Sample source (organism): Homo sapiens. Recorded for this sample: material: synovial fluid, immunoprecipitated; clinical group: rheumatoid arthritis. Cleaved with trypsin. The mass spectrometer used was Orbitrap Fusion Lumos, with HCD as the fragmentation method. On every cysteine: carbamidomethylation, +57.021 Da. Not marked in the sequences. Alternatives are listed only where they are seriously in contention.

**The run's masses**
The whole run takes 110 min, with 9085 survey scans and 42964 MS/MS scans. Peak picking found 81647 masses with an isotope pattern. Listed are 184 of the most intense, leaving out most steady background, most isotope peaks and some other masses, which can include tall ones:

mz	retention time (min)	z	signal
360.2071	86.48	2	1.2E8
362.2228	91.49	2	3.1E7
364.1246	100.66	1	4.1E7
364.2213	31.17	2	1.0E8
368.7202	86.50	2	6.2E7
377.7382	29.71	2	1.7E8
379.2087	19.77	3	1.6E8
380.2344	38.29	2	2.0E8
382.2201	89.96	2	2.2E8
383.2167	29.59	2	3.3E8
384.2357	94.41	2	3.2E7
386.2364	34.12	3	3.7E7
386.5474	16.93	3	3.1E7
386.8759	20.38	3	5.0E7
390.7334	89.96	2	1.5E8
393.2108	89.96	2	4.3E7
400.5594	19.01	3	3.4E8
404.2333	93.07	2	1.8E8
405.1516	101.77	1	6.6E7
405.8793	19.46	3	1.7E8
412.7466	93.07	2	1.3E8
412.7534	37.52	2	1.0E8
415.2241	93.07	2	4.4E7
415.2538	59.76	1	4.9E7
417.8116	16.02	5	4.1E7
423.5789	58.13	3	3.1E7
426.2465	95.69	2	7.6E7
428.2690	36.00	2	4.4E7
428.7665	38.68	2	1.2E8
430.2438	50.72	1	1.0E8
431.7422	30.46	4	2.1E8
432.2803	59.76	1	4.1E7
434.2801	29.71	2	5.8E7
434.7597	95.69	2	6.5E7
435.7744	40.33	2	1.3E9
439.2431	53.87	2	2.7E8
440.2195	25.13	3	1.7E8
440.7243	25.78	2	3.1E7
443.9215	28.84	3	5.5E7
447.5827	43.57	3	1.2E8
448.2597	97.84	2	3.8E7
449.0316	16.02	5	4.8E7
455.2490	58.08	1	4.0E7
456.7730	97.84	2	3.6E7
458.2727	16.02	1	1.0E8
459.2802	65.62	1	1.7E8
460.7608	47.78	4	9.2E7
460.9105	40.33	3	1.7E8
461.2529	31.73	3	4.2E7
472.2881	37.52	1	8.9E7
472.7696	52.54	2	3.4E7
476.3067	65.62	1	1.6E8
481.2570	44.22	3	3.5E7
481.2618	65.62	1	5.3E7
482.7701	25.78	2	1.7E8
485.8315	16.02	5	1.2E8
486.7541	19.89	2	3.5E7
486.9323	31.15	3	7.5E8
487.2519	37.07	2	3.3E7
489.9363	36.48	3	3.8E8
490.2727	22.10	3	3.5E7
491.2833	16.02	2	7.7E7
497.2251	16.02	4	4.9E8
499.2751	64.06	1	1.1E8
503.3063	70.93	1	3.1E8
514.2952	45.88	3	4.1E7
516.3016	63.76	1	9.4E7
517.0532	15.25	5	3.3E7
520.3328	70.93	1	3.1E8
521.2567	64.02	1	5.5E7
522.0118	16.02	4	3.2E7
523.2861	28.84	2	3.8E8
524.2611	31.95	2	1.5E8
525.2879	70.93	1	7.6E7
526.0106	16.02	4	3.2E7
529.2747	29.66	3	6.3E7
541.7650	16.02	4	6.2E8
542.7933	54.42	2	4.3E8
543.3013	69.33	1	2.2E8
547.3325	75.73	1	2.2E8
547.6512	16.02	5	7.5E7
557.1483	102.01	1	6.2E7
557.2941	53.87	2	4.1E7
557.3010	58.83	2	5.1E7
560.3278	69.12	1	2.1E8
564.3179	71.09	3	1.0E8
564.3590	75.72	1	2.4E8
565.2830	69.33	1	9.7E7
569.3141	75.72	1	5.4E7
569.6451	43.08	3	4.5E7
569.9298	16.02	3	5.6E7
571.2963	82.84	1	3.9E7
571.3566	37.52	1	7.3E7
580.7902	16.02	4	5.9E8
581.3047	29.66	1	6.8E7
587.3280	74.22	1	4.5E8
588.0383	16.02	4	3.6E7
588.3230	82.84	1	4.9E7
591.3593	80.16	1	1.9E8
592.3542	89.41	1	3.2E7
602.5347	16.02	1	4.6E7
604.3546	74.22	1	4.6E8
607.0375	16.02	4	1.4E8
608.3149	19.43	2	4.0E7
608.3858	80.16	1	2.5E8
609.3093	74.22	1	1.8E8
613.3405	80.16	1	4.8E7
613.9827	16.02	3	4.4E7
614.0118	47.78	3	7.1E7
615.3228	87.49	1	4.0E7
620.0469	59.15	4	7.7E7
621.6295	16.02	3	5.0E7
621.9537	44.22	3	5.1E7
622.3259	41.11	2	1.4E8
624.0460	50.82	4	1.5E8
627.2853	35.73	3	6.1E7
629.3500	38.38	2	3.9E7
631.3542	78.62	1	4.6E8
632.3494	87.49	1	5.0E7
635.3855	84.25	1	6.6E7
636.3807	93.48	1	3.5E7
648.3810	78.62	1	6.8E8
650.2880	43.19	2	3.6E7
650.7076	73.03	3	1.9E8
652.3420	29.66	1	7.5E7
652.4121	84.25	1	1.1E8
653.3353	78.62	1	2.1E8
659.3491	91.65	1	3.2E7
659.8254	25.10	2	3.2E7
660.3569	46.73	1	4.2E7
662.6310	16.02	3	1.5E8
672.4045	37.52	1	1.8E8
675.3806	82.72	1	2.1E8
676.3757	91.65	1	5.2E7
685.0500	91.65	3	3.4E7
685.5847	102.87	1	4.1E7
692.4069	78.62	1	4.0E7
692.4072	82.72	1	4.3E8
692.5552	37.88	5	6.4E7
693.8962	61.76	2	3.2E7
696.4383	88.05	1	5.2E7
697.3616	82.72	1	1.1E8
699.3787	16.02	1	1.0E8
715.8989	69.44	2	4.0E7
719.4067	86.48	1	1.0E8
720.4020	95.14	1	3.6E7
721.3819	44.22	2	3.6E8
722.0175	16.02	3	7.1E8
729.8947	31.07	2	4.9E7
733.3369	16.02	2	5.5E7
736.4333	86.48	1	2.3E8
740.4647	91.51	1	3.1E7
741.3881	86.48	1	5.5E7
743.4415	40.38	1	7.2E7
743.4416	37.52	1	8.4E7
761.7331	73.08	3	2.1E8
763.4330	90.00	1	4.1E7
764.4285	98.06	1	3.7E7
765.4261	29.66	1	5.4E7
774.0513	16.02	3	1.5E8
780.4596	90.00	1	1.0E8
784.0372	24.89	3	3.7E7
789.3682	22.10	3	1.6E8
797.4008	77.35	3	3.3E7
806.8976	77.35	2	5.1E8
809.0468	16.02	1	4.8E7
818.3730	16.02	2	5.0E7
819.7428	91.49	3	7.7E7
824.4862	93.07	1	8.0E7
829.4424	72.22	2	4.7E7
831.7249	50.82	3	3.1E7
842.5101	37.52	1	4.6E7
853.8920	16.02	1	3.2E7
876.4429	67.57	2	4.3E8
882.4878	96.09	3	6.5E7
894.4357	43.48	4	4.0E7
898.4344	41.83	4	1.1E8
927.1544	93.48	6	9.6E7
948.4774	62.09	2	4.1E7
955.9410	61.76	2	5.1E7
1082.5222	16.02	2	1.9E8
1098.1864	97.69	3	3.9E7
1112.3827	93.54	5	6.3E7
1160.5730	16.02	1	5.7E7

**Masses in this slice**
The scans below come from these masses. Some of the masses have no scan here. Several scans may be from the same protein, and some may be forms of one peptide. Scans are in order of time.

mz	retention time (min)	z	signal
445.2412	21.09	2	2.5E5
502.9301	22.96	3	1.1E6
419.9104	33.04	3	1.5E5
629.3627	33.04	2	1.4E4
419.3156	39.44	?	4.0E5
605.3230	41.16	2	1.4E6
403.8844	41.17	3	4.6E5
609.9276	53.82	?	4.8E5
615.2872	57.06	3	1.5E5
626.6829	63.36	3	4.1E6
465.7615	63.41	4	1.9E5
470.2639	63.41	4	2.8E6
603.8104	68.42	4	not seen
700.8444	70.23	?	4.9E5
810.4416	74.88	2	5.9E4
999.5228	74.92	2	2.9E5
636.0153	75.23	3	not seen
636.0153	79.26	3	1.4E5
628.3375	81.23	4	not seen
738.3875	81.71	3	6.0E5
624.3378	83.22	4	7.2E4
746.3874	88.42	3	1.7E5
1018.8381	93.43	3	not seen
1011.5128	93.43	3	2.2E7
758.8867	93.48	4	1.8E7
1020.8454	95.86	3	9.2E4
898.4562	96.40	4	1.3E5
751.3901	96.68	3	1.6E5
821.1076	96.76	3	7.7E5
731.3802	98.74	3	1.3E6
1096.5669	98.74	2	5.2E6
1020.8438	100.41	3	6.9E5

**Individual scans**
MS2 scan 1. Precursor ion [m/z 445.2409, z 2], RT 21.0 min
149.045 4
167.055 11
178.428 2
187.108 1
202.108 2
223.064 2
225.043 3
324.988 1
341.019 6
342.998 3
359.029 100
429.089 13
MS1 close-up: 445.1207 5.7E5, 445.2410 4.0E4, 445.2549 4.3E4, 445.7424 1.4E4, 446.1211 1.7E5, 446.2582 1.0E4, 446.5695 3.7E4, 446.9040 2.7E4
Potential peptides:
1. DVLKDSGR (prob. 0.35)
Assigned peaks: 187.108 -> a2+

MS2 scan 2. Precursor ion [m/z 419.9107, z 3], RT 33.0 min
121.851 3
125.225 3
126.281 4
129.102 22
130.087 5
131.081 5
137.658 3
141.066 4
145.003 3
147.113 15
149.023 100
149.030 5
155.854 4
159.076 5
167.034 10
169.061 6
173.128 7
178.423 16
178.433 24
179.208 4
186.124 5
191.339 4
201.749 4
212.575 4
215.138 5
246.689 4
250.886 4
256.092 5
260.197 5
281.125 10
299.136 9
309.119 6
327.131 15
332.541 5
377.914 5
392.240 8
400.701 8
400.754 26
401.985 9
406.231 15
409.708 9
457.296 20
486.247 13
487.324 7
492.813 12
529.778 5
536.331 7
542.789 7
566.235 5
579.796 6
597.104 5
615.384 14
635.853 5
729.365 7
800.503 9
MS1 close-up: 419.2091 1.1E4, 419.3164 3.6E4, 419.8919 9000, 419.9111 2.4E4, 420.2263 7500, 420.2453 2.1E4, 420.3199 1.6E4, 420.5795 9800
Potential peptides:
1. EGSALGKQLNLK (prob. 0.99)
Assigned peaks: 129.102 -> y1-H2O+, 130.087 -> y1-NH3+, 147.113 -> y1+, 159.076 -> a2+, 169.061 -> b2-H2O+, 256.092 -> b3-H2O+, 260.197 -> y2+, 327.131 -> b4-H2O+, 392.240 -> y7-NH3++, 400.754 -> y7++, 457.296 -> y8++, 487.324 -> y4+, 492.813 -> y9++, 536.331 -> y10++, 615.384 -> y5+, 800.503 -> y7+

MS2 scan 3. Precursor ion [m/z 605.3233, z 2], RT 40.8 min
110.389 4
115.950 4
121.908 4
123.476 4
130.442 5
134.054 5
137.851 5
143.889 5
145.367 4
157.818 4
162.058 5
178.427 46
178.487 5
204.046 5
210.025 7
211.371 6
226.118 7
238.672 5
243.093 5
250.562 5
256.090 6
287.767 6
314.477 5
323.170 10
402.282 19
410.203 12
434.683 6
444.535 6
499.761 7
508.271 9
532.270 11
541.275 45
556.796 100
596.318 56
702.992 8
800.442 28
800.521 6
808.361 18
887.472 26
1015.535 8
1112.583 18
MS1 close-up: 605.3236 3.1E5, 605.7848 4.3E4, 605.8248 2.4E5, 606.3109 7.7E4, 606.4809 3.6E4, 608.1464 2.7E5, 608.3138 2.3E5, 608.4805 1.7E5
Potential peptides:
1. PPQSPWDRVK (prob. 0.99)
Assigned peaks: 226.118 -> PQ internal, 323.170 -> b3+, 402.282 -> y3+, 410.203 -> b4+, 499.761 -> y8-NH3++, 508.271 -> y8++, 532.270 -> b9++, 556.796 -> y9++, 596.318 -> prec-H2O++, 800.442 -> y6+, 808.361 -> b7+, 887.472 -> y7+, 1015.535 -> y8+, 1112.583 -> y9+

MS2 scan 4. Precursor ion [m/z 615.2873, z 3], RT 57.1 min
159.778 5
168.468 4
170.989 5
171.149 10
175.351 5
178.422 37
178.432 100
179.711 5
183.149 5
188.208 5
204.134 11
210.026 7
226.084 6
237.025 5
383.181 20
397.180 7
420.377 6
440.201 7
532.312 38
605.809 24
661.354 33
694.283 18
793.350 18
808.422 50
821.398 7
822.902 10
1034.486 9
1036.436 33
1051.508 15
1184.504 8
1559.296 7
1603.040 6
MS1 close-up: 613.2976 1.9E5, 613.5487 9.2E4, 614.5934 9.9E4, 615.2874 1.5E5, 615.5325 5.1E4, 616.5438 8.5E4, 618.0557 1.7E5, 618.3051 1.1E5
Potential peptides:
1. DSGRDYVS(fo)QFEGSALGK (prob. 0.40)
Assigned peaks: 204.134 -> y2+, 397.180 -> b7++, 532.312 -> y6+, 661.354 -> y7+, 694.283 -> b6+, 793.350 -> b7+, 808.422 -> y8+, 821.398 -> y15++, 1034.486 -> y10-NH3+, 1036.436 -> b9+, 1051.508 -> y10+

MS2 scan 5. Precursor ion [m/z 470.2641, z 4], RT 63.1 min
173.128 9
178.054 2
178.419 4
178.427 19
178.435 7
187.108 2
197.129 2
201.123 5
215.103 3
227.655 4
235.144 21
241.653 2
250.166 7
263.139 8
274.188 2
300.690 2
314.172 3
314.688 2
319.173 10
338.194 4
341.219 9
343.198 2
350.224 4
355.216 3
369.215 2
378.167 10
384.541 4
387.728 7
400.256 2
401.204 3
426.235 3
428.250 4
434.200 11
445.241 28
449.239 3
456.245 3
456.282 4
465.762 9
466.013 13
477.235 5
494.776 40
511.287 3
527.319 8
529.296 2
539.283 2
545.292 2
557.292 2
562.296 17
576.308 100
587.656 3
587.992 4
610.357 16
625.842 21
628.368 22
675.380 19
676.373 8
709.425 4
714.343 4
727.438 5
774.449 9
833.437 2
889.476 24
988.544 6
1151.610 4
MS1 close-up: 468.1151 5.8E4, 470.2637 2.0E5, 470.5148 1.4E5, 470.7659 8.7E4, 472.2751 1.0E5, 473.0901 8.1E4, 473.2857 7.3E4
Potential peptides:
1. VKDLATVYVDVLKDSGR (prob. 0.99)
Assigned peaks: 173.128 -> TV-CO internal, 187.108 -> VD-CO internal, 201.123 -> TV internal, 215.103 -> VD internal, 235.144 -> VY-CO internal, 263.139 -> VY internal, 314.172 -> VDV internal, 314.688 -> b6++, 319.173 -> y3+, 338.194 -> y6++, 343.198 -> b3+, 355.216 -> b7-H2O++, 378.167 -> YVD internal, 384.541 -> y10+++, 387.728 -> y7++, 401.204 -> DLAT internal, 428.250 -> KDLA internal, 434.200 -> y4+, 445.241 -> y8++, 456.282 -> b4+, 465.762 -> prec-H2O++++, 466.013 -> prec-NH3++++, 477.235 -> VYVD internal, 494.776 -> y9++, 527.319 -> b5+, 562.296 -> y5+, 576.308 -> y10++, 610.357 -> b6-H2O+, 625.842 -> y11++, 628.368 -> b6+, 675.380 -> y6+, 676.373 -> y12++, 709.425 -> b7-H2O+, 727.438 -> b7+, 774.449 -> y7+, 889.476 -> y8+, 988.544 -> y9+, 1151.610 -> y10+

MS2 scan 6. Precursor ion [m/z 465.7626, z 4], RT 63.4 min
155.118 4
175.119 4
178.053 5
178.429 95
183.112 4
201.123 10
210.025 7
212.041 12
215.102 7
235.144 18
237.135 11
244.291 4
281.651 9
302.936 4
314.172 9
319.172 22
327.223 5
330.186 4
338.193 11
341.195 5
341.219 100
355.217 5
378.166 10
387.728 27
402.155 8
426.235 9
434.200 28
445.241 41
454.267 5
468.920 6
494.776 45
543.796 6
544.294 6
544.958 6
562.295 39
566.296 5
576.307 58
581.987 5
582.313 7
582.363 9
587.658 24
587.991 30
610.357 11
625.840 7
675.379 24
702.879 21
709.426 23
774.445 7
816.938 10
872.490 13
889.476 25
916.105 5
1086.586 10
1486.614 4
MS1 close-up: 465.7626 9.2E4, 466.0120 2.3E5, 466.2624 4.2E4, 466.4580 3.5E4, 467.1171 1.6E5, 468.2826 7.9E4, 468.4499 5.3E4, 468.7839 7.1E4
Relative to scan 5, this peptide measures about 18.01 Da lighter. The peaks in common include that scan's y6++, y7+, y7++, y8+, y8++, y9++, y10++ and y11++. Moved by the same mass: that scan's b6+ to 610.357, b7+ to 709.426.
Potential peptides:
1. VKDLAT(-h2o)VYVDVLKDSGR (prob. 0.80)
2. VKD(-h2o)LATVYVDVLKDSGR (prob. 0.05)
The fragments leave the site open.
Assigned peaks (first sequence): 155.118 -> T(-h2o)V-CO internal, 175.119 -> y1+, 183.112 -> T(-h2o)V internal, 215.102 -> VD internal, 281.651 -> y5++, 314.172 -> VDV internal, 319.172 -> y3+, 330.186 -> y9+++, 338.193 -> y6++, 355.217 -> b7++, 378.166 -> YVD internal, 387.728 -> y7++, 434.200 -> y4+, 445.241 -> y8++, 468.920 -> y13+++, 494.776 -> y9++, 543.796 -> b10++, 544.294 -> b10++ iso1, 544.958 -> y15+++, 562.295 -> y5+, 576.307 -> y10++, 582.363 -> a6+, 587.658 -> y16+++, 587.991 -> y16+++ iso1, 610.357 -> b6+, 625.840 -> y11++, 675.379 -> y6+, 702.879 -> y13++, 709.426 -> b7+, 774.445 -> y7+, 816.938 -> y15++, 872.490 -> b8+, 889.476 -> y8+, 1086.586 -> b10+

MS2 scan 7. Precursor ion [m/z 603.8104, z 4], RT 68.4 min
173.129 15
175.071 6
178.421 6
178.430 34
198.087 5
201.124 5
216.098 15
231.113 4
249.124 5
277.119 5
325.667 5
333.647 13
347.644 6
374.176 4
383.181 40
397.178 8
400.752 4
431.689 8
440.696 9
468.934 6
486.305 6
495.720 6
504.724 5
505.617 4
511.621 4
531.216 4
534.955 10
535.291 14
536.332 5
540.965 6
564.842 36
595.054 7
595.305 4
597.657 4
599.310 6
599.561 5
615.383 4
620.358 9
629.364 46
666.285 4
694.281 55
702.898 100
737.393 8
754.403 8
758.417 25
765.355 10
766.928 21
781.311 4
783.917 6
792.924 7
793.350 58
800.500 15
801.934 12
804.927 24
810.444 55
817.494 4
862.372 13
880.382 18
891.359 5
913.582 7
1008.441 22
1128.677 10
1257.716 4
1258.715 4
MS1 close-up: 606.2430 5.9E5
Against scan 2, the neutral mass is about 1154.50 Da heavier. Shared peaks include that scan's y5+, y7+, y7++ and y10++.
Potential peptides:
1. DSGRDYVSQFEGSALGKQLNLK (prob. 0.99)
Assigned peaks: 175.071 -> a2+, 198.087 -> SQ-H2O internal, 216.098 -> SQ internal, 249.124 -> FE-CO internal, 277.119 -> FE internal, 347.644 -> b6++, 397.178 -> b7++, 400.752 -> y7++, 431.689 -> b8-H2O++, 440.696 -> b8++, 468.934 -> y13+++, 495.720 -> b9-H2O++, 504.724 -> b9++, 511.621 -> y14+++, 531.216 -> b5+, 536.332 -> y10++, 564.842 -> y11++, 599.310 -> prec-H2O++++, 599.561 -> prec-NH3++++, 615.383 -> y5+, 620.358 -> y12-H2O++, 629.364 -> y12++, 666.285 -> a6+, 694.281 -> b6+, 702.898 -> y13++, 737.393 -> y20+++, 758.417 -> y14-NH3++, 765.355 -> a7+, 766.928 -> y14++, 793.350 -> b7+, 800.500 -> y7+, 801.934 -> y15-NH3++, 810.444 -> y15++, 862.372 -> b8-H2O+, 880.382 -> b8+, 913.582 -> y8+, 1008.441 -> b9+, 1128.677 -> y11+, 1257.716 -> y12+, 1258.715 -> y12+ iso1

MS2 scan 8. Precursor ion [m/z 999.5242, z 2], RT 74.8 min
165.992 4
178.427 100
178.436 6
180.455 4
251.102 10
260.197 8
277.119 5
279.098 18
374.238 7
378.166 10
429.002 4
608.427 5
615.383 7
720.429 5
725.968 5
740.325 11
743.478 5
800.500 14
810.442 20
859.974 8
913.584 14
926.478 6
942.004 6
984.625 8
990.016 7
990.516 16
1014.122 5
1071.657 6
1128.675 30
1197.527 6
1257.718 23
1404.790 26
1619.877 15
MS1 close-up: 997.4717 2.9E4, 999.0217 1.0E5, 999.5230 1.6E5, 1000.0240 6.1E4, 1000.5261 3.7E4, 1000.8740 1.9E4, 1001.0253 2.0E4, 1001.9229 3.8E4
Potential peptides:
1. DYVSQFEGSALGKQLNLK via the M+1 peak (prob. 0.99)
Assigned peaks: 251.102 -> a2+, 260.197 -> y2+, 277.119 -> FE internal, 279.098 -> b2+, 374.238 -> y3+, 378.166 -> b3+, 615.383 -> y5+, 740.325 -> b6+, 743.478 -> y6+, 800.500 -> y7+, 810.442 -> y15++, 859.974 -> y16++, 913.584 -> y8+, 984.625 -> y9+, 990.016 -> prec-H2O++, 990.516 -> prec-NH3++, 1071.657 -> y10+, 1128.675 -> y11+, 1257.718 -> y12+, 1404.790 -> y13+, 1619.877 -> y15+

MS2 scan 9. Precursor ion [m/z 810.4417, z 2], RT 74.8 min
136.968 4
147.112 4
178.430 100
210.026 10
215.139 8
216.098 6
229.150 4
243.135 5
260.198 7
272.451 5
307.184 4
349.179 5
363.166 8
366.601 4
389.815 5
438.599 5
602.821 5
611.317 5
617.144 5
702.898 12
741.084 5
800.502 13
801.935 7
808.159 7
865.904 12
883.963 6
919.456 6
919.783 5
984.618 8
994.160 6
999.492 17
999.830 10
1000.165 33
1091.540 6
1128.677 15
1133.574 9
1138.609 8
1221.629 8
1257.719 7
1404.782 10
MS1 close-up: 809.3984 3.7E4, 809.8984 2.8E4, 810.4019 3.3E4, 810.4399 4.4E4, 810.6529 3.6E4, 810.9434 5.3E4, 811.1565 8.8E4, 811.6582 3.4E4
Compared with scan 2, the neutral mass is about 362.16 Da heavier. Recurring here: that scan's y1+, y2+ and y7+.
Potential peptides:
1. SQFEGSALGKQLNLK (prob. 0.99)
Assigned peaks: 147.112 -> y1+, 216.098 -> b2+, 260.198 -> y2+, 363.166 -> b3+, 702.898 -> y13++, 800.502 -> y7+, 801.935 -> prec-NH3++, 984.618 -> y9+, 1128.677 -> y11+, 1133.574 -> b11+, 1257.719 -> y12+, 1404.782 -> y13+

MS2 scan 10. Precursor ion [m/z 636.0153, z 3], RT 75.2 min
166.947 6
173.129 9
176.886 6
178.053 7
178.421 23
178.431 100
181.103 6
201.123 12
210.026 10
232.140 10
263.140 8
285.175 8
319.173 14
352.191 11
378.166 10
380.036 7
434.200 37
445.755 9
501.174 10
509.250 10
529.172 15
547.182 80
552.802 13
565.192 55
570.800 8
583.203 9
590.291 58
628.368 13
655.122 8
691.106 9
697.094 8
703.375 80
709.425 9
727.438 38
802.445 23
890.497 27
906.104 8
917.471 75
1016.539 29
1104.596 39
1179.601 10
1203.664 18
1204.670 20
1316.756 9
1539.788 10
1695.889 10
Relative to scan 5, this peptide measures about 28.00 Da heavier. The peaks in common include scan 5's b6+, b7+, y3+ and y4+. Shifted by that mass, divided by the ion's charge: scan 5's y5+ to 590.291, y6+ to 703.375, y6++ to 352.191, y7+ to 802.445, y8+ to 917.471.
Potential peptides:
1. VKDLATVYVDVLK(fo)DSGR (prob. 0.90)
Assigned peaks: 173.129 -> TV-CO internal, 201.123 -> TV internal, 232.140 -> y2+, 263.140 -> VY internal, 319.173 -> y3+, 352.191 -> y6++, 378.166 -> YVD internal, 434.200 -> y4+, 445.755 -> b8++, 552.802 -> b10++, 590.291 -> y5+, 628.368 -> b6+, 703.375 -> y6+, 709.425 -> b7-H2O+, 727.438 -> b7+, 802.445 -> y7+, 890.497 -> b8+, 917.471 -> y8+, 1016.539 -> y9+, 1104.596 -> b10+, 1179.601 -> y10+, 1203.664 -> b11+, 1204.670 -> b11+ iso1, 1316.756 -> b12+

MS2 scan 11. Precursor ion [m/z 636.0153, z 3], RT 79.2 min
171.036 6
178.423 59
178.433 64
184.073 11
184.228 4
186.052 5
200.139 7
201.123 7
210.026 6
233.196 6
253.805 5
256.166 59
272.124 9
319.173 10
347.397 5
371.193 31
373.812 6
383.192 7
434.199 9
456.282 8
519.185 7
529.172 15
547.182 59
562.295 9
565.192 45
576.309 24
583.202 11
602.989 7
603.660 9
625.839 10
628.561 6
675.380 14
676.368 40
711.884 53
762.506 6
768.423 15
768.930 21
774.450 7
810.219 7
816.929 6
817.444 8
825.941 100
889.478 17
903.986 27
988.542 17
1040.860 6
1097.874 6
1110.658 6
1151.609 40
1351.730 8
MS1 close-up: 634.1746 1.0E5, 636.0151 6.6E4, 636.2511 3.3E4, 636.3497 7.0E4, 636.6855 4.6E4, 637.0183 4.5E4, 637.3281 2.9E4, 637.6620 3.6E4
Relative to scan 5, this peptide measures about 28.00 Da heavier. Recurring here: that scan's y6+, y7+, y8+, y9+, y10+, y10++, y11++ and y12++. Shifted by that mass: that scan's b3+ to 371.193.
Potential peptides:
1. VK(fo)DLATVYVDVLKDSGR (prob. 0.90)
Assigned peaks: 201.123 -> TV internal, 256.166 -> b2+, 272.124 -> K(fo)D internal, 319.173 -> y3+, 371.193 -> b3+, 434.199 -> y4+, 456.282 -> DVLK internal, 562.295 -> y5+, 576.309 -> y10++, 602.989 -> y16+++, 625.839 -> y11++, 675.380 -> y6+, 676.368 -> y12++, 711.884 -> y13++, 768.423 -> y14++, 768.930 -> y14++ iso1, 774.450 -> y7+, 816.929 -> y15-H2O++, 825.941 -> y15++, 889.478 -> y8+, 903.986 -> y16++, 988.542 -> y9+, 1151.609 -> y10+, 1351.730 -> y12+

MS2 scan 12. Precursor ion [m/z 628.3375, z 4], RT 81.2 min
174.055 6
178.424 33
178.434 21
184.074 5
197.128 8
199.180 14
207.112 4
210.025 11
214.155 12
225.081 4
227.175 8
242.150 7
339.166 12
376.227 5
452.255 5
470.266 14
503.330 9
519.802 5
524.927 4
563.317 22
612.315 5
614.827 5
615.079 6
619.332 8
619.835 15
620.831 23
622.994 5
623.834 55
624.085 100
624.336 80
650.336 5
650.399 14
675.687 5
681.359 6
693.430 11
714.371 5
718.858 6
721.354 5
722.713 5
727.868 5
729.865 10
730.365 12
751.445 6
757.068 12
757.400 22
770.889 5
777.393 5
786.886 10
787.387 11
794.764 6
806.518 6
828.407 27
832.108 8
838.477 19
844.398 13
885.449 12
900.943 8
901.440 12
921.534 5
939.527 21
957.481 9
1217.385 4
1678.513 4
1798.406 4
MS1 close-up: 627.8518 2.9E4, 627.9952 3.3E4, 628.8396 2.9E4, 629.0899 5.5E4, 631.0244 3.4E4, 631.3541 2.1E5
Potential peptides:
1. QLNLKLLDNW(diox)DSVTSTFSKLR (prob. 0.90)
Assigned peaks: 199.180 -> LL-CO internal, 214.155 -> a2+, 227.175 -> LL internal, 242.150 -> b2+, 339.166 -> b3-NH3+, 376.227 -> y6++, 452.255 -> b4-NH3+, 470.266 -> y8++, 503.330 -> y4+, 519.802 -> y9++, 524.927 -> y13+++, 563.317 -> y10++, 612.315 -> y11-NH3++, 620.831 -> y11++, 623.834 -> prec-H2O++++, 624.085 -> prec-NH3++++, 624.336 -> prec-NH3++++ iso1, 650.399 -> y5+, 681.359 -> y17+++, 693.430 -> b6-NH3+, 721.354 -> y12-NH3++, 727.868 -> b12-H2O++, 729.865 -> y12++, 730.365 -> y12++ iso1, 751.445 -> y6+, 757.068 -> y19+++, 757.400 -> y19+++ iso1, 786.886 -> y13++, 787.387 -> y13++ iso1, 794.764 -> y20+++, 806.518 -> b7-NH3+, 838.477 -> y7+, 844.398 -> y14++, 900.943 -> y15++, 901.440 -> y15++ iso1, 921.534 -> b8-NH3+, 939.527 -> y8+, 957.481 -> y16++

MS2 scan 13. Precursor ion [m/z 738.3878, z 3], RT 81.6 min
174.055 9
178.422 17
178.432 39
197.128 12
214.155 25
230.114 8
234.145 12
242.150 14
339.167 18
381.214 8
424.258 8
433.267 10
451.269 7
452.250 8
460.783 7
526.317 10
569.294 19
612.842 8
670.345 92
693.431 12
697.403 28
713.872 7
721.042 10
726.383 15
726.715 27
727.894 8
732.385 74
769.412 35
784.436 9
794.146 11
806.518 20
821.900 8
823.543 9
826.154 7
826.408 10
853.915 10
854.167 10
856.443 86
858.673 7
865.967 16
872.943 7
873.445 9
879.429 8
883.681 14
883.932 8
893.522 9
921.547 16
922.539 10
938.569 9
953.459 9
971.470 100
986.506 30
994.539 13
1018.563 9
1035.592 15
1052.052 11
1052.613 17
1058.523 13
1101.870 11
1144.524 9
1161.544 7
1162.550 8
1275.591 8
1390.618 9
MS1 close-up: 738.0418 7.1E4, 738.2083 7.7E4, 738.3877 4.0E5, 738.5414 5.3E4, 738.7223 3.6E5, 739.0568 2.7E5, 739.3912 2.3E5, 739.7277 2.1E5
Potential peptides:
1. QLNLKLLDNW(kyn)DSVTSTFSK (prob. 0.90)
Assigned peaks: 214.155 -> a2+, 234.145 -> y2+, 242.150 -> b2+, 339.167 -> b3-NH3+, 381.214 -> y3+, 451.269 -> b4-H2O+, 452.250 -> b4-NH3+, 460.783 -> b8-H2O++, 569.294 -> y5+, 612.842 -> b10-H2O++, 670.345 -> y6+, 693.431 -> b6-NH3+, 713.872 -> b12-H2O++, 732.385 -> prec-H2O+++, 769.412 -> y7+, 806.518 -> b7-NH3+, 823.543 -> b7+, 856.443 -> y8+, 872.943 -> y15++, 873.445 -> y15++ iso1, 921.547 -> b8-NH3+, 938.569 -> b8+, 953.459 -> y9-H2O+, 971.470 -> y9+, 986.506 -> y17++, 1035.592 -> b9-NH3+, 1052.613 -> b9+, 1144.524 -> y10-NH3+, 1161.544 -> y10+, 1162.550 -> y10+ iso1, 1275.591 -> y11+, 1390.618 -> y12+

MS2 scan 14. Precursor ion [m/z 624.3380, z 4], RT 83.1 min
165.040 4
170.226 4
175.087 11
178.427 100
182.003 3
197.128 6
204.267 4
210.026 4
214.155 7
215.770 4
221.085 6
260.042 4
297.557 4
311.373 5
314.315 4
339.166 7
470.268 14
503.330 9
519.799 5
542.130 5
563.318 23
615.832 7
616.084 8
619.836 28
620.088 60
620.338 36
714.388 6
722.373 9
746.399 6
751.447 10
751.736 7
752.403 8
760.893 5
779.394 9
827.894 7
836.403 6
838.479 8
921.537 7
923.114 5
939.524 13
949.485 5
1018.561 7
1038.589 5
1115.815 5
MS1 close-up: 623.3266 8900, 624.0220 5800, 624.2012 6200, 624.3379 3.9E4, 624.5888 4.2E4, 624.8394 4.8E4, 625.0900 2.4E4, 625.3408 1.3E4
Potential peptides:
1. QLNLKLLDNW(ox)DSVTSTFSKLR (prob. 0.40)
Assigned peaks: 214.155 -> a2+, 339.166 -> b3-NH3+, 470.268 -> y8++, 503.330 -> y4+, 519.799 -> y9++, 563.318 -> y10++, 619.836 -> prec-H2O++++, 620.088 -> prec-NH3++++, 620.338 -> prec-NH3++++ iso1, 751.447 -> y6+, 751.736 -> y19+++, 827.894 -> y14-NH3++, 836.403 -> y14++, 838.479 -> y7+, 921.537 -> b8-NH3+, 939.524 -> y8+, 949.485 -> y16++, 1038.589 -> y9+

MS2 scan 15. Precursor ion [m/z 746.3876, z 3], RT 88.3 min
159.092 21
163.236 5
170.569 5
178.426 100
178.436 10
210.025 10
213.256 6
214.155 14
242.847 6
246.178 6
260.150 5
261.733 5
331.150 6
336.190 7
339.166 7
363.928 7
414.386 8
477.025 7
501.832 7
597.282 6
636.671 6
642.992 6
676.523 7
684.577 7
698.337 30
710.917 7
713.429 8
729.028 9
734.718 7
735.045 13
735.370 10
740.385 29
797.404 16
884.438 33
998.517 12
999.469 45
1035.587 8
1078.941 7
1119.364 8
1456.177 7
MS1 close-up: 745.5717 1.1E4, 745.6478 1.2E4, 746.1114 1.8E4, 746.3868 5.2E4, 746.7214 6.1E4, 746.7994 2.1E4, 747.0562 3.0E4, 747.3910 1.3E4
Potential peptides:
1. QLNLKLLDNWDSVTS(fo)TFSK (prob. 0.15)
2. QLNLKLLDNWDSVTSTFS(fo)K (prob. 0.15)
3. QLNLKLLDNWDSVTST(fo)FSK (prob. 0.10)
The fragments leave the site open.
Assigned peaks (first sequence): 159.092 -> imm. W, 214.155 -> a2+, 339.166 -> b3-NH3+, 597.282 -> y5+, 698.337 -> y6+, 740.385 -> prec-H2O+++, 797.404 -> y7+, 884.438 -> y8+, 998.517 -> y17++, 999.469 -> y9+, 1035.587 -> b9-NH3+

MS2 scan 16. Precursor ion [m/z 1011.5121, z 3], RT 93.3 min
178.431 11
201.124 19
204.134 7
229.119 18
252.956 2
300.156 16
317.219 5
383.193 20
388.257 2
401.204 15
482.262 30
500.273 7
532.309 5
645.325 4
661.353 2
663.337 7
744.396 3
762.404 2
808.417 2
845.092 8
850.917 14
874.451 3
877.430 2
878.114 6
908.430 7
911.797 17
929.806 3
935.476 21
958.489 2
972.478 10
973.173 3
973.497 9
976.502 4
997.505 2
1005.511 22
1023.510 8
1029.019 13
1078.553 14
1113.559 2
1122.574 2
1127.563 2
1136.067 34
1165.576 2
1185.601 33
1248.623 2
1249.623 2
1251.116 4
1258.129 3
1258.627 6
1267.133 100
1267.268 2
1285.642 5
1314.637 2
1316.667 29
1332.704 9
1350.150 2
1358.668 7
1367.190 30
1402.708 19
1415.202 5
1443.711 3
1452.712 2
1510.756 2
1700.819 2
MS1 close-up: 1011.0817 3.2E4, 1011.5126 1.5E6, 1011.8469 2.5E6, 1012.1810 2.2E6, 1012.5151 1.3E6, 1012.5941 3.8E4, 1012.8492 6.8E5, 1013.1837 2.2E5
Potential peptides:
1. DLATVYVDVLKDSGRDYVSQFEGSALGK (prob. 0.99)
Assigned peaks: 201.124 -> a2+, 204.134 -> y2+, 229.119 -> b2+, 300.156 -> b3+, 317.219 -> y3+, 383.193 -> b4-H2O+, 388.257 -> y4+, 401.204 -> b4+, 482.262 -> b5-H2O+, 500.273 -> b5+, 532.309 -> y6+, 645.325 -> b6-H2O+, 661.353 -> y7+, 663.337 -> b6+, 744.396 -> b7-H2O+, 762.404 -> b7+, 808.417 -> y8+, 850.917 -> y16++, 874.451 -> b16++, 877.430 -> b8+, 908.430 -> y17++, 911.797 -> y25+++, 935.476 -> y26+++, 958.489 -> b9-H2O+, 972.478 -> y18++, 973.173 -> y27+++, 976.502 -> b9+, 1005.511 -> b18++, 1023.510 -> y10+, 1029.019 -> y19++, 1078.553 -> y20++, 1122.574 -> y11+, 1127.563 -> y21-NH3++, 1136.067 -> y21++, 1185.601 -> y22++, 1251.116 -> b22++, 1258.129 -> y23-H2O++, 1258.627 -> y23-NH3++, 1267.133 -> y23++, 1285.642 -> y12+, 1314.637 -> b24-NH3++, 1316.667 -> y24++, 1332.704 -> b12+, 1350.150 -> b25-NH3++, 1358.668 -> b25++, 1367.190 -> y25++, 1402.708 -> y26++, 1415.202 -> b26++, 1443.711 -> b27++, 1700.819 -> y16+

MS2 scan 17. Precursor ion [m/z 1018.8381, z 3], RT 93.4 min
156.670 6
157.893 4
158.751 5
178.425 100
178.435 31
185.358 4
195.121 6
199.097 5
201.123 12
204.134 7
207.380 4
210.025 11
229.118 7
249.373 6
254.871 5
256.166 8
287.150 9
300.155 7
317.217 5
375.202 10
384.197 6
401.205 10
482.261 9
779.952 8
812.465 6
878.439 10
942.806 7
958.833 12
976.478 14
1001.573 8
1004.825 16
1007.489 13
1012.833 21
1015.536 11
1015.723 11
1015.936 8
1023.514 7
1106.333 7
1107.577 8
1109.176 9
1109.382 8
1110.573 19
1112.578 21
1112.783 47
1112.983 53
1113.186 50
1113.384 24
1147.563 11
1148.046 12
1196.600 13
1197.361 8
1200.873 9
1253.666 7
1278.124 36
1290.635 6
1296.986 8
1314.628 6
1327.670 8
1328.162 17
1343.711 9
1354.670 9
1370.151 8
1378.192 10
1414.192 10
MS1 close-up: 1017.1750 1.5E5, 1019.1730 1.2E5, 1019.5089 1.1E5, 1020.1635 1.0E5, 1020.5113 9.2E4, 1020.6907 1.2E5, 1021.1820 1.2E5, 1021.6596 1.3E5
Potential peptides:
1. DLATVYVDVLKDSGRDYVSQFEGSALGK, carrying a sodium ion in place of a proton (+21.982 Da) at an undetermined site (prob. 0.40)
Assigned peaks: 201.123 -> a2+, 204.134 -> y2+, 229.118 -> b2+, 300.155 -> b3+, 317.217 -> y3+, 401.205 -> b4+, 482.261 -> b5-H2O+, 942.806 -> y26+++, 1007.489 -> b18-H2O++, 1012.833 -> prec-H2O+++, 1023.514 -> y10+, 1196.600 -> y22++, 1278.124 -> y23++, 1290.635 -> b23++, 1327.670 -> y24++, 1328.162 -> y24++ iso1, 1354.670 -> b12+, 1378.192 -> y25++

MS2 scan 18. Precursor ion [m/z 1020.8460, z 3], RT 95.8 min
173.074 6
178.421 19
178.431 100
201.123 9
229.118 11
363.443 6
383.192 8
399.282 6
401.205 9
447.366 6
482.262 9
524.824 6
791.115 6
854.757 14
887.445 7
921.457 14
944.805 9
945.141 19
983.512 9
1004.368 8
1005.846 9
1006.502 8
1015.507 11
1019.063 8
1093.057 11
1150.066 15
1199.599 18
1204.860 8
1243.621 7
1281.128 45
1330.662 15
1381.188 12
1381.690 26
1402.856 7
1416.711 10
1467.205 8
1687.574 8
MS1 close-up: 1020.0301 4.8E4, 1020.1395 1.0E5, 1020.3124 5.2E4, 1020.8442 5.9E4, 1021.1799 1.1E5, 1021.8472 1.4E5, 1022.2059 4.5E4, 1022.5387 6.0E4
Potential peptides:
1. DLATVYVDVLKDS(fo)GRDYVSQFEGSALGK (prob. 0.15)
2. DLATVYVDVLKDSGRDYVS(fo)QFEGSALGK (prob. 0.10)
3. DLATVYVDVLKDSGRDYVSQFEGS(fo)ALGK (prob. 0.10)
The fragments leave the site open.
Assigned peaks (first sequence): 201.123 -> a2+, 229.118 -> b2+, 383.192 -> b4-H2O+, 401.205 -> b4+, 482.262 -> b5-H2O+, 944.805 -> y26+++, 945.141 -> y26+++ iso1, 1150.066 -> y21++, 1199.599 -> y22++, 1281.128 -> y23++, 1330.662 -> y24++, 1381.188 -> y25++, 1381.690 -> y25++ iso1, 1416.711 -> y26++

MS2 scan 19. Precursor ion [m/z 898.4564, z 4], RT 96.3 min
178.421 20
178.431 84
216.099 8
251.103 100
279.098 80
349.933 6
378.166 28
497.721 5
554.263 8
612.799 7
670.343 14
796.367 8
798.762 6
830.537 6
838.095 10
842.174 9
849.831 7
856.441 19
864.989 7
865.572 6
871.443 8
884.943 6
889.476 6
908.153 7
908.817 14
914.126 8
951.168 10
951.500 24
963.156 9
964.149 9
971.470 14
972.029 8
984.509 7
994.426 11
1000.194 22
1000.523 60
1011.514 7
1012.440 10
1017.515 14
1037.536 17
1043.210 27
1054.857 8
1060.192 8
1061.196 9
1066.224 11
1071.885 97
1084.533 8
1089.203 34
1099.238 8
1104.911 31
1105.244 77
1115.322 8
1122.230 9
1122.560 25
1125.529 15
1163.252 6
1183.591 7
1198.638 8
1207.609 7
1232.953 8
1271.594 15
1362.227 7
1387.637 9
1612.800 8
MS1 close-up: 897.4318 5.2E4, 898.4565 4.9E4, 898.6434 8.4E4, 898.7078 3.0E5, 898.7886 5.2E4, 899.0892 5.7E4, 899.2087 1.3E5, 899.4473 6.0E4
Compared with scan 13, the neutral mass is about 1377.65 Da heavier. The peaks in common include scan 13's y6+, y8+ and y9+.
Potential peptides:
1. DYVSQFEGSALGKQLNLKLLDNWDSVTSTFSK (prob. 0.90)
Assigned peaks: 216.099 -> SQ internal, 251.103 -> a2+, 279.098 -> b2+, 378.166 -> b3+, 670.343 -> y6+, 798.762 -> y21+++, 856.441 -> y8+, 908.153 -> y25+++, 951.168 -> y26+++, 951.500 -> y26+++ iso1, 971.470 -> y9+, 984.509 -> y17++, 1000.194 -> y27+++, 1000.523 -> y27+++ iso1, 1071.885 -> y29+++, 1104.911 -> y30+++, 1105.244 -> y30+++ iso1, 1271.594 -> y11+, 1612.800 -> y14+

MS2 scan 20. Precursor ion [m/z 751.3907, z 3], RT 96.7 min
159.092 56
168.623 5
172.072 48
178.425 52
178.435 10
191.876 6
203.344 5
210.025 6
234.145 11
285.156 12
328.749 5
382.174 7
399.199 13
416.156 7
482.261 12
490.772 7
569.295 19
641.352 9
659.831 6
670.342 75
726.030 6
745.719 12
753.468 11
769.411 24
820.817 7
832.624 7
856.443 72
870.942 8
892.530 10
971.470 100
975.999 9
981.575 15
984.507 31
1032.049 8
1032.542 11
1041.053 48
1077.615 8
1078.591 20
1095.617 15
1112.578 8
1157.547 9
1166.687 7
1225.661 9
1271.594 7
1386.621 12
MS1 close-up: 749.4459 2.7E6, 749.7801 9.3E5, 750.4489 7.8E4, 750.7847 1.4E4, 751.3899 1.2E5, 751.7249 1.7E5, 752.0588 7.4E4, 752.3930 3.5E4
Against scan 13, the neutral mass is about 39.01 Da heavier. Recurring here: that scan's y2+, y5+, y6+, y7+, y8+ and y9+.
Potential peptides:
1. (carb)-QLNLKLLDNWDSVTSTFSK (prob. 0.85)
Assigned peaks: 159.092 -> imm. W, 172.072 -> b1+, 234.145 -> y2+, 285.156 -> b2+, 382.174 -> b3-NH3+, 399.199 -> b3+, 416.156 -> DNW internal, 482.261 -> y4+, 569.295 -> y5+, 641.352 -> b10++, 670.342 -> y6+, 745.719 -> prec-NH3+++, 753.468 -> b6+, 769.411 -> y7+, 856.443 -> y8+, 870.942 -> y15++, 971.470 -> y9+, 975.999 -> y17-NH3++, 981.575 -> b8+, 984.507 -> y17++, 1032.049 -> y18-H2O++, 1032.542 -> y18-NH3++, 1041.053 -> y18++, 1077.615 -> b9-H2O+, 1078.591 -> b9-NH3+, 1095.617 -> b9+, 1157.547 -> y10+, 1271.594 -> y11+, 1386.621 -> y12+

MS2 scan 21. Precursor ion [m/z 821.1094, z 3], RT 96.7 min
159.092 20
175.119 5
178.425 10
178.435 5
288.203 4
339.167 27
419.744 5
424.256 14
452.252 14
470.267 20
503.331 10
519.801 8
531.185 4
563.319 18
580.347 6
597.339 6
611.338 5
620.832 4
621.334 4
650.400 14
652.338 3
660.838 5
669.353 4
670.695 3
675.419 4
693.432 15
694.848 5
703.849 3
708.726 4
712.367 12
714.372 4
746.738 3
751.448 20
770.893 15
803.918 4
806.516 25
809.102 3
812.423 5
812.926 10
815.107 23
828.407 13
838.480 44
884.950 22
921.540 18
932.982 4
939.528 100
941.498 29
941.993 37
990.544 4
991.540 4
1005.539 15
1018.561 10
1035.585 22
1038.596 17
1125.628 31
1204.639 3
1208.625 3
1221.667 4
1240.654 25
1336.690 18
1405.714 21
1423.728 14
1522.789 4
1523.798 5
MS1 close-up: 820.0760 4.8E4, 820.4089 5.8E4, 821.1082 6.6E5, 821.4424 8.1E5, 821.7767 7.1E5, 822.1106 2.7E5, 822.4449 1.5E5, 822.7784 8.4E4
Relative to scan 12, this peptide measures about 49.01 Da lighter. Shared peaks include that scan's y5+, y6+, y7+, y8+, y8++, y9++, y10++ and y11++.
Potential peptides:
1. (pyro)-QLNLKLLDNWDSVTSTFSKLR (prob. 0.99)
Assigned peaks: 159.092 -> imm. W, 175.119 -> y1+, 288.203 -> y2+, 339.167 -> b3+, 419.744 -> y7++, 424.256 -> a4+, 452.252 -> b4+, 470.267 -> y8++, 503.331 -> y4+, 519.801 -> y9++, 531.185 -> DNWD internal, 563.319 -> y10++, 580.347 -> b5+, 611.338 -> b10++, 620.832 -> y11++, 621.334 -> y11++ iso1, 650.400 -> y5+, 675.419 -> b6-H2O+, 693.432 -> b6+, 703.849 -> b12-NH3++, 712.367 -> b12++, 751.448 -> y6+, 770.893 -> y13++, 803.918 -> b14-NH3++, 806.516 -> b7+, 812.423 -> b14++, 812.926 -> b14++ iso1, 815.107 -> prec-H2O+++, 828.407 -> y14++, 838.480 -> y7+, 884.950 -> y15++, 921.540 -> b8+, 932.982 -> y16-NH3++, 939.528 -> y8+, 941.498 -> y16++, 941.993 -> y16++ iso1, 1005.539 -> y17++, 1018.561 -> b9-NH3+, 1035.585 -> b9+, 1038.596 -> y9+, 1125.628 -> y10+, 1204.639 -> b10-NH3+, 1221.667 -> b10+, 1240.654 -> y11+, 1336.690 -> b11+, 1405.714 -> b12-H2O+, 1423.728 -> b12+, 1522.789 -> b13+, 1523.798 -> b13+ iso1

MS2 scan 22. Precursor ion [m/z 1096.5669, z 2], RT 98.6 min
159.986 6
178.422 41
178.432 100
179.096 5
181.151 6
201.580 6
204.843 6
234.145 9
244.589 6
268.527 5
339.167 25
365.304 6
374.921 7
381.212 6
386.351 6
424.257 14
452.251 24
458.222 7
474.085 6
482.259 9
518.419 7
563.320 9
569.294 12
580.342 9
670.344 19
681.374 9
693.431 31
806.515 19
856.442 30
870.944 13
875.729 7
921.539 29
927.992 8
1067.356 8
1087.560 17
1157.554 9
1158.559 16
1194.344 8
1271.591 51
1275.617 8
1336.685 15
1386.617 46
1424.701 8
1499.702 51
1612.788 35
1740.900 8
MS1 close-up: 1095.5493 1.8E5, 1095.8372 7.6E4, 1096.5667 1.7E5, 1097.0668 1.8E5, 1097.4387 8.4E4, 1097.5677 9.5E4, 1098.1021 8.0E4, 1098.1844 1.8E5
Relative to scan 21, the neutral mass is about 269.19 Da lighter. Shared peaks include scan 21's b3+, b4+, b5+, b6+, b7+, b8+ and b11+. Moved by the same mass: that scan's y4+ to 234.145 (y2+ here), y5+ to 381.212 (y3+ here), y6+ to 482.259 (y4+ here), y7+ to 569.294 (y5+ here), y8+ to 670.344 (y6+ here).
Potential peptides:
1. (pyro)-QLNLKLLDNWDSVTSTFSK (prob. 0.99)
Assigned peaks: 234.145 -> y2+, 339.167 -> b3+, 381.212 -> y3+, 424.257 -> a4+, 452.251 -> b4+, 482.259 -> y4+, 563.320 -> b5-NH3+, 569.294 -> y5+, 580.342 -> b5+, 670.344 -> y6+, 693.431 -> b6+, 806.515 -> b7+, 856.442 -> y8+, 870.944 -> y15++, 921.539 -> b8+, 1087.560 -> prec-H2O++, 1157.554 -> y10+, 1271.591 -> y11+, 1336.685 -> b11+, 1386.617 -> y12+, 1499.702 -> y13+, 1612.788 -> y14+

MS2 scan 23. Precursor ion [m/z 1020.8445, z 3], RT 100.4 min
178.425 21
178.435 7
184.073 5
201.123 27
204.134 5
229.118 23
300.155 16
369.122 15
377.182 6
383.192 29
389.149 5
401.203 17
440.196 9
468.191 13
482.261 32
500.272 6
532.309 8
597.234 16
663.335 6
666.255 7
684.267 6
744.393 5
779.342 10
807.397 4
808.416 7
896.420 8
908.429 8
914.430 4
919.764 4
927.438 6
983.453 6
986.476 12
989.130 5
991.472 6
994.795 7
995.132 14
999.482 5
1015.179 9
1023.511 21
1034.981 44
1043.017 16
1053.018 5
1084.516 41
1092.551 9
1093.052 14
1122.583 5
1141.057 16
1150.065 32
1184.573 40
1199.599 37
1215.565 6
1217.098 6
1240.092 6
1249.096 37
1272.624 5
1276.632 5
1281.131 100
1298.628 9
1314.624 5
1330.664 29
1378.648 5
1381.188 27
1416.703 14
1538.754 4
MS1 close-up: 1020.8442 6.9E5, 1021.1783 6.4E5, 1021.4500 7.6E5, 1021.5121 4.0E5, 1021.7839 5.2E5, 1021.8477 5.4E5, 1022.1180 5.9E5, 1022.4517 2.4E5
Against scan 16, this peptide measures about 28.00 Da heavier. Recurring here: scan 16's b5+, b6+, y2+, y6+, y8+, y10+, y11+ and y17++. Shifted by that mass, divided by the ion's charge: that scan's y18++ to 986.476, y19++ to 1043.017, y20++ to 1092.551, y21++ to 1150.065, y22++ to 1199.599.
Potential peptides:
1. DLATVYVDVLK(fo)DSGRDYVSQFEGSALGK (prob. 0.75)
2. DLATVYVDVLKDS(fo)GRDYVSQFEGSALGK (prob. 0.10)
The fragments leave the site open.
Assigned peaks (first sequence): 201.123 -> a2+, 204.134 -> y2+, 229.118 -> b2+, 300.155 -> b3+, 383.192 -> b4-H2O+, 401.203 -> b4+, 482.261 -> b5-H2O+, 500.272 -> b5+, 532.309 -> y6+, 663.335 -> b6+, 744.393 -> b7-H2O+, 807.397 -> y15++, 808.416 -> y8+, 908.429 -> y17++, 986.476 -> y18++, 1023.511 -> y10+, 1043.017 -> y19++, 1092.551 -> y20++, 1093.052 -> y20++ iso1, 1122.583 -> y11+, 1141.057 -> y21-H2O++, 1150.065 -> y21++, 1199.599 -> y22++, 1272.624 -> y23-NH3++, 1281.131 -> y23++, 1330.664 -> y24++, 1381.188 -> y25++, 1416.703 -> y26++, 1538.754 -> y14-H2O+

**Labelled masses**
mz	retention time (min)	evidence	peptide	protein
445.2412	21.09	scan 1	DVLKDSGR (only a guess)	APOA1, if the peptide is right
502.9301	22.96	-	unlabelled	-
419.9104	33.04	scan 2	EGSALGKQLNLK	APOA1
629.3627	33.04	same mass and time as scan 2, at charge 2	EGSALGKQLNLK	APOA1
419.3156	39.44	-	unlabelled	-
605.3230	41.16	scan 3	PPQSPWDRVK	APOA1
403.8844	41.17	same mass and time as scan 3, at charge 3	PPQSPWDRVK	APOA1
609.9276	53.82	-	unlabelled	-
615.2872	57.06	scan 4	DSGRDYVS(fo)QFEGSALGK (only a guess)	APOA1, if the peptide is right
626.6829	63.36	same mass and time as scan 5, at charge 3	VKDLATVYVDVLKDSGR	APOA1
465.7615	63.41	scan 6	VKDLAT(-h2o)VYVDVLKDSGR (site uncertain)	APOA1
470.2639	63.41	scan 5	VKDLATVYVDVLKDSGR	APOA1
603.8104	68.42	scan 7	DSGRDYVSQFEGSALGKQLNLK	APOA1
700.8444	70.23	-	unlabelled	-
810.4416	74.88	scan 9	SQFEGSALGKQLNLK	APOA1
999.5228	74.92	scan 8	DYVSQFEGSALGKQLNLK via the M+1 peak	APOA1
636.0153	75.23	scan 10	VKDLATVYVDVLK(fo)DSGR	APOA1
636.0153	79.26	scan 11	VK(fo)DLATVYVDVLKDSGR	APOA1
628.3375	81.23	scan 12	QLNLKLLDNW(diox)DSVTSTFSKLR	APOA1
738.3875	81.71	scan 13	QLNLKLLDNW(kyn)DSVTSTFSK	APOA1
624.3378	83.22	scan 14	QLNLKLLDNW(ox)DSVTSTFSKLR (only a guess)	APOA1, if the peptide is right
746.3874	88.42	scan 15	QLNLKLLDNWDSVTS(fo)TFSK (only a guess)	APOA1, if the peptide is right
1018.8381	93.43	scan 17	DLATVYVDVLKDSGRDYVSQFEGSALGK and a sodium ion in place of a proton (+21.982 Da), position not fixed by the fragments (only a guess)	APOA1, if the peptide is right
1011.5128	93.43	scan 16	DLATVYVDVLKDSGRDYVSQFEGSALGK	APOA1
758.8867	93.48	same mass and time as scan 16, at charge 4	DLATVYVDVLKDSGRDYVSQFEGSALGK	APOA1
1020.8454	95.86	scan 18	DLATVYVDVLKDS(fo)GRDYVSQFEGSALGK (only a guess)	APOA1, if the peptide is right
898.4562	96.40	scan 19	DYVSQFEGSALGKQLNLKLLDNWDSVTSTFSK	APOA1
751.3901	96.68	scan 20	(carb)-QLNLKLLDNWDSVTSTFSK	APOA1
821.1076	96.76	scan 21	(pyro)-QLNLKLLDNWDSVTSTFSKLR	APOA1
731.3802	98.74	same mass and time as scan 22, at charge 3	(pyro)-QLNLKLLDNWDSVTSTFSK	APOA1
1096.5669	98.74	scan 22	(pyro)-QLNLKLLDNWDSVTSTFSK	APOA1
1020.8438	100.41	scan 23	DLATVYVDVLK(fo)DSGRDYVSQFEGSALGK (site uncertain)	APOA1

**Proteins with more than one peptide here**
- Scans 2, 3, 5, 6, 7, 8, 9, 10, 11, 12, 13, 16, 19, 20, 21, 22 and 23: 10 peptides of Apolipoprotein A-I (APOA1, P02647). These scans cover residues 27-85 of its 267 residues. Scans 1, 4, 14, 15, 17 and 18 may belong here too.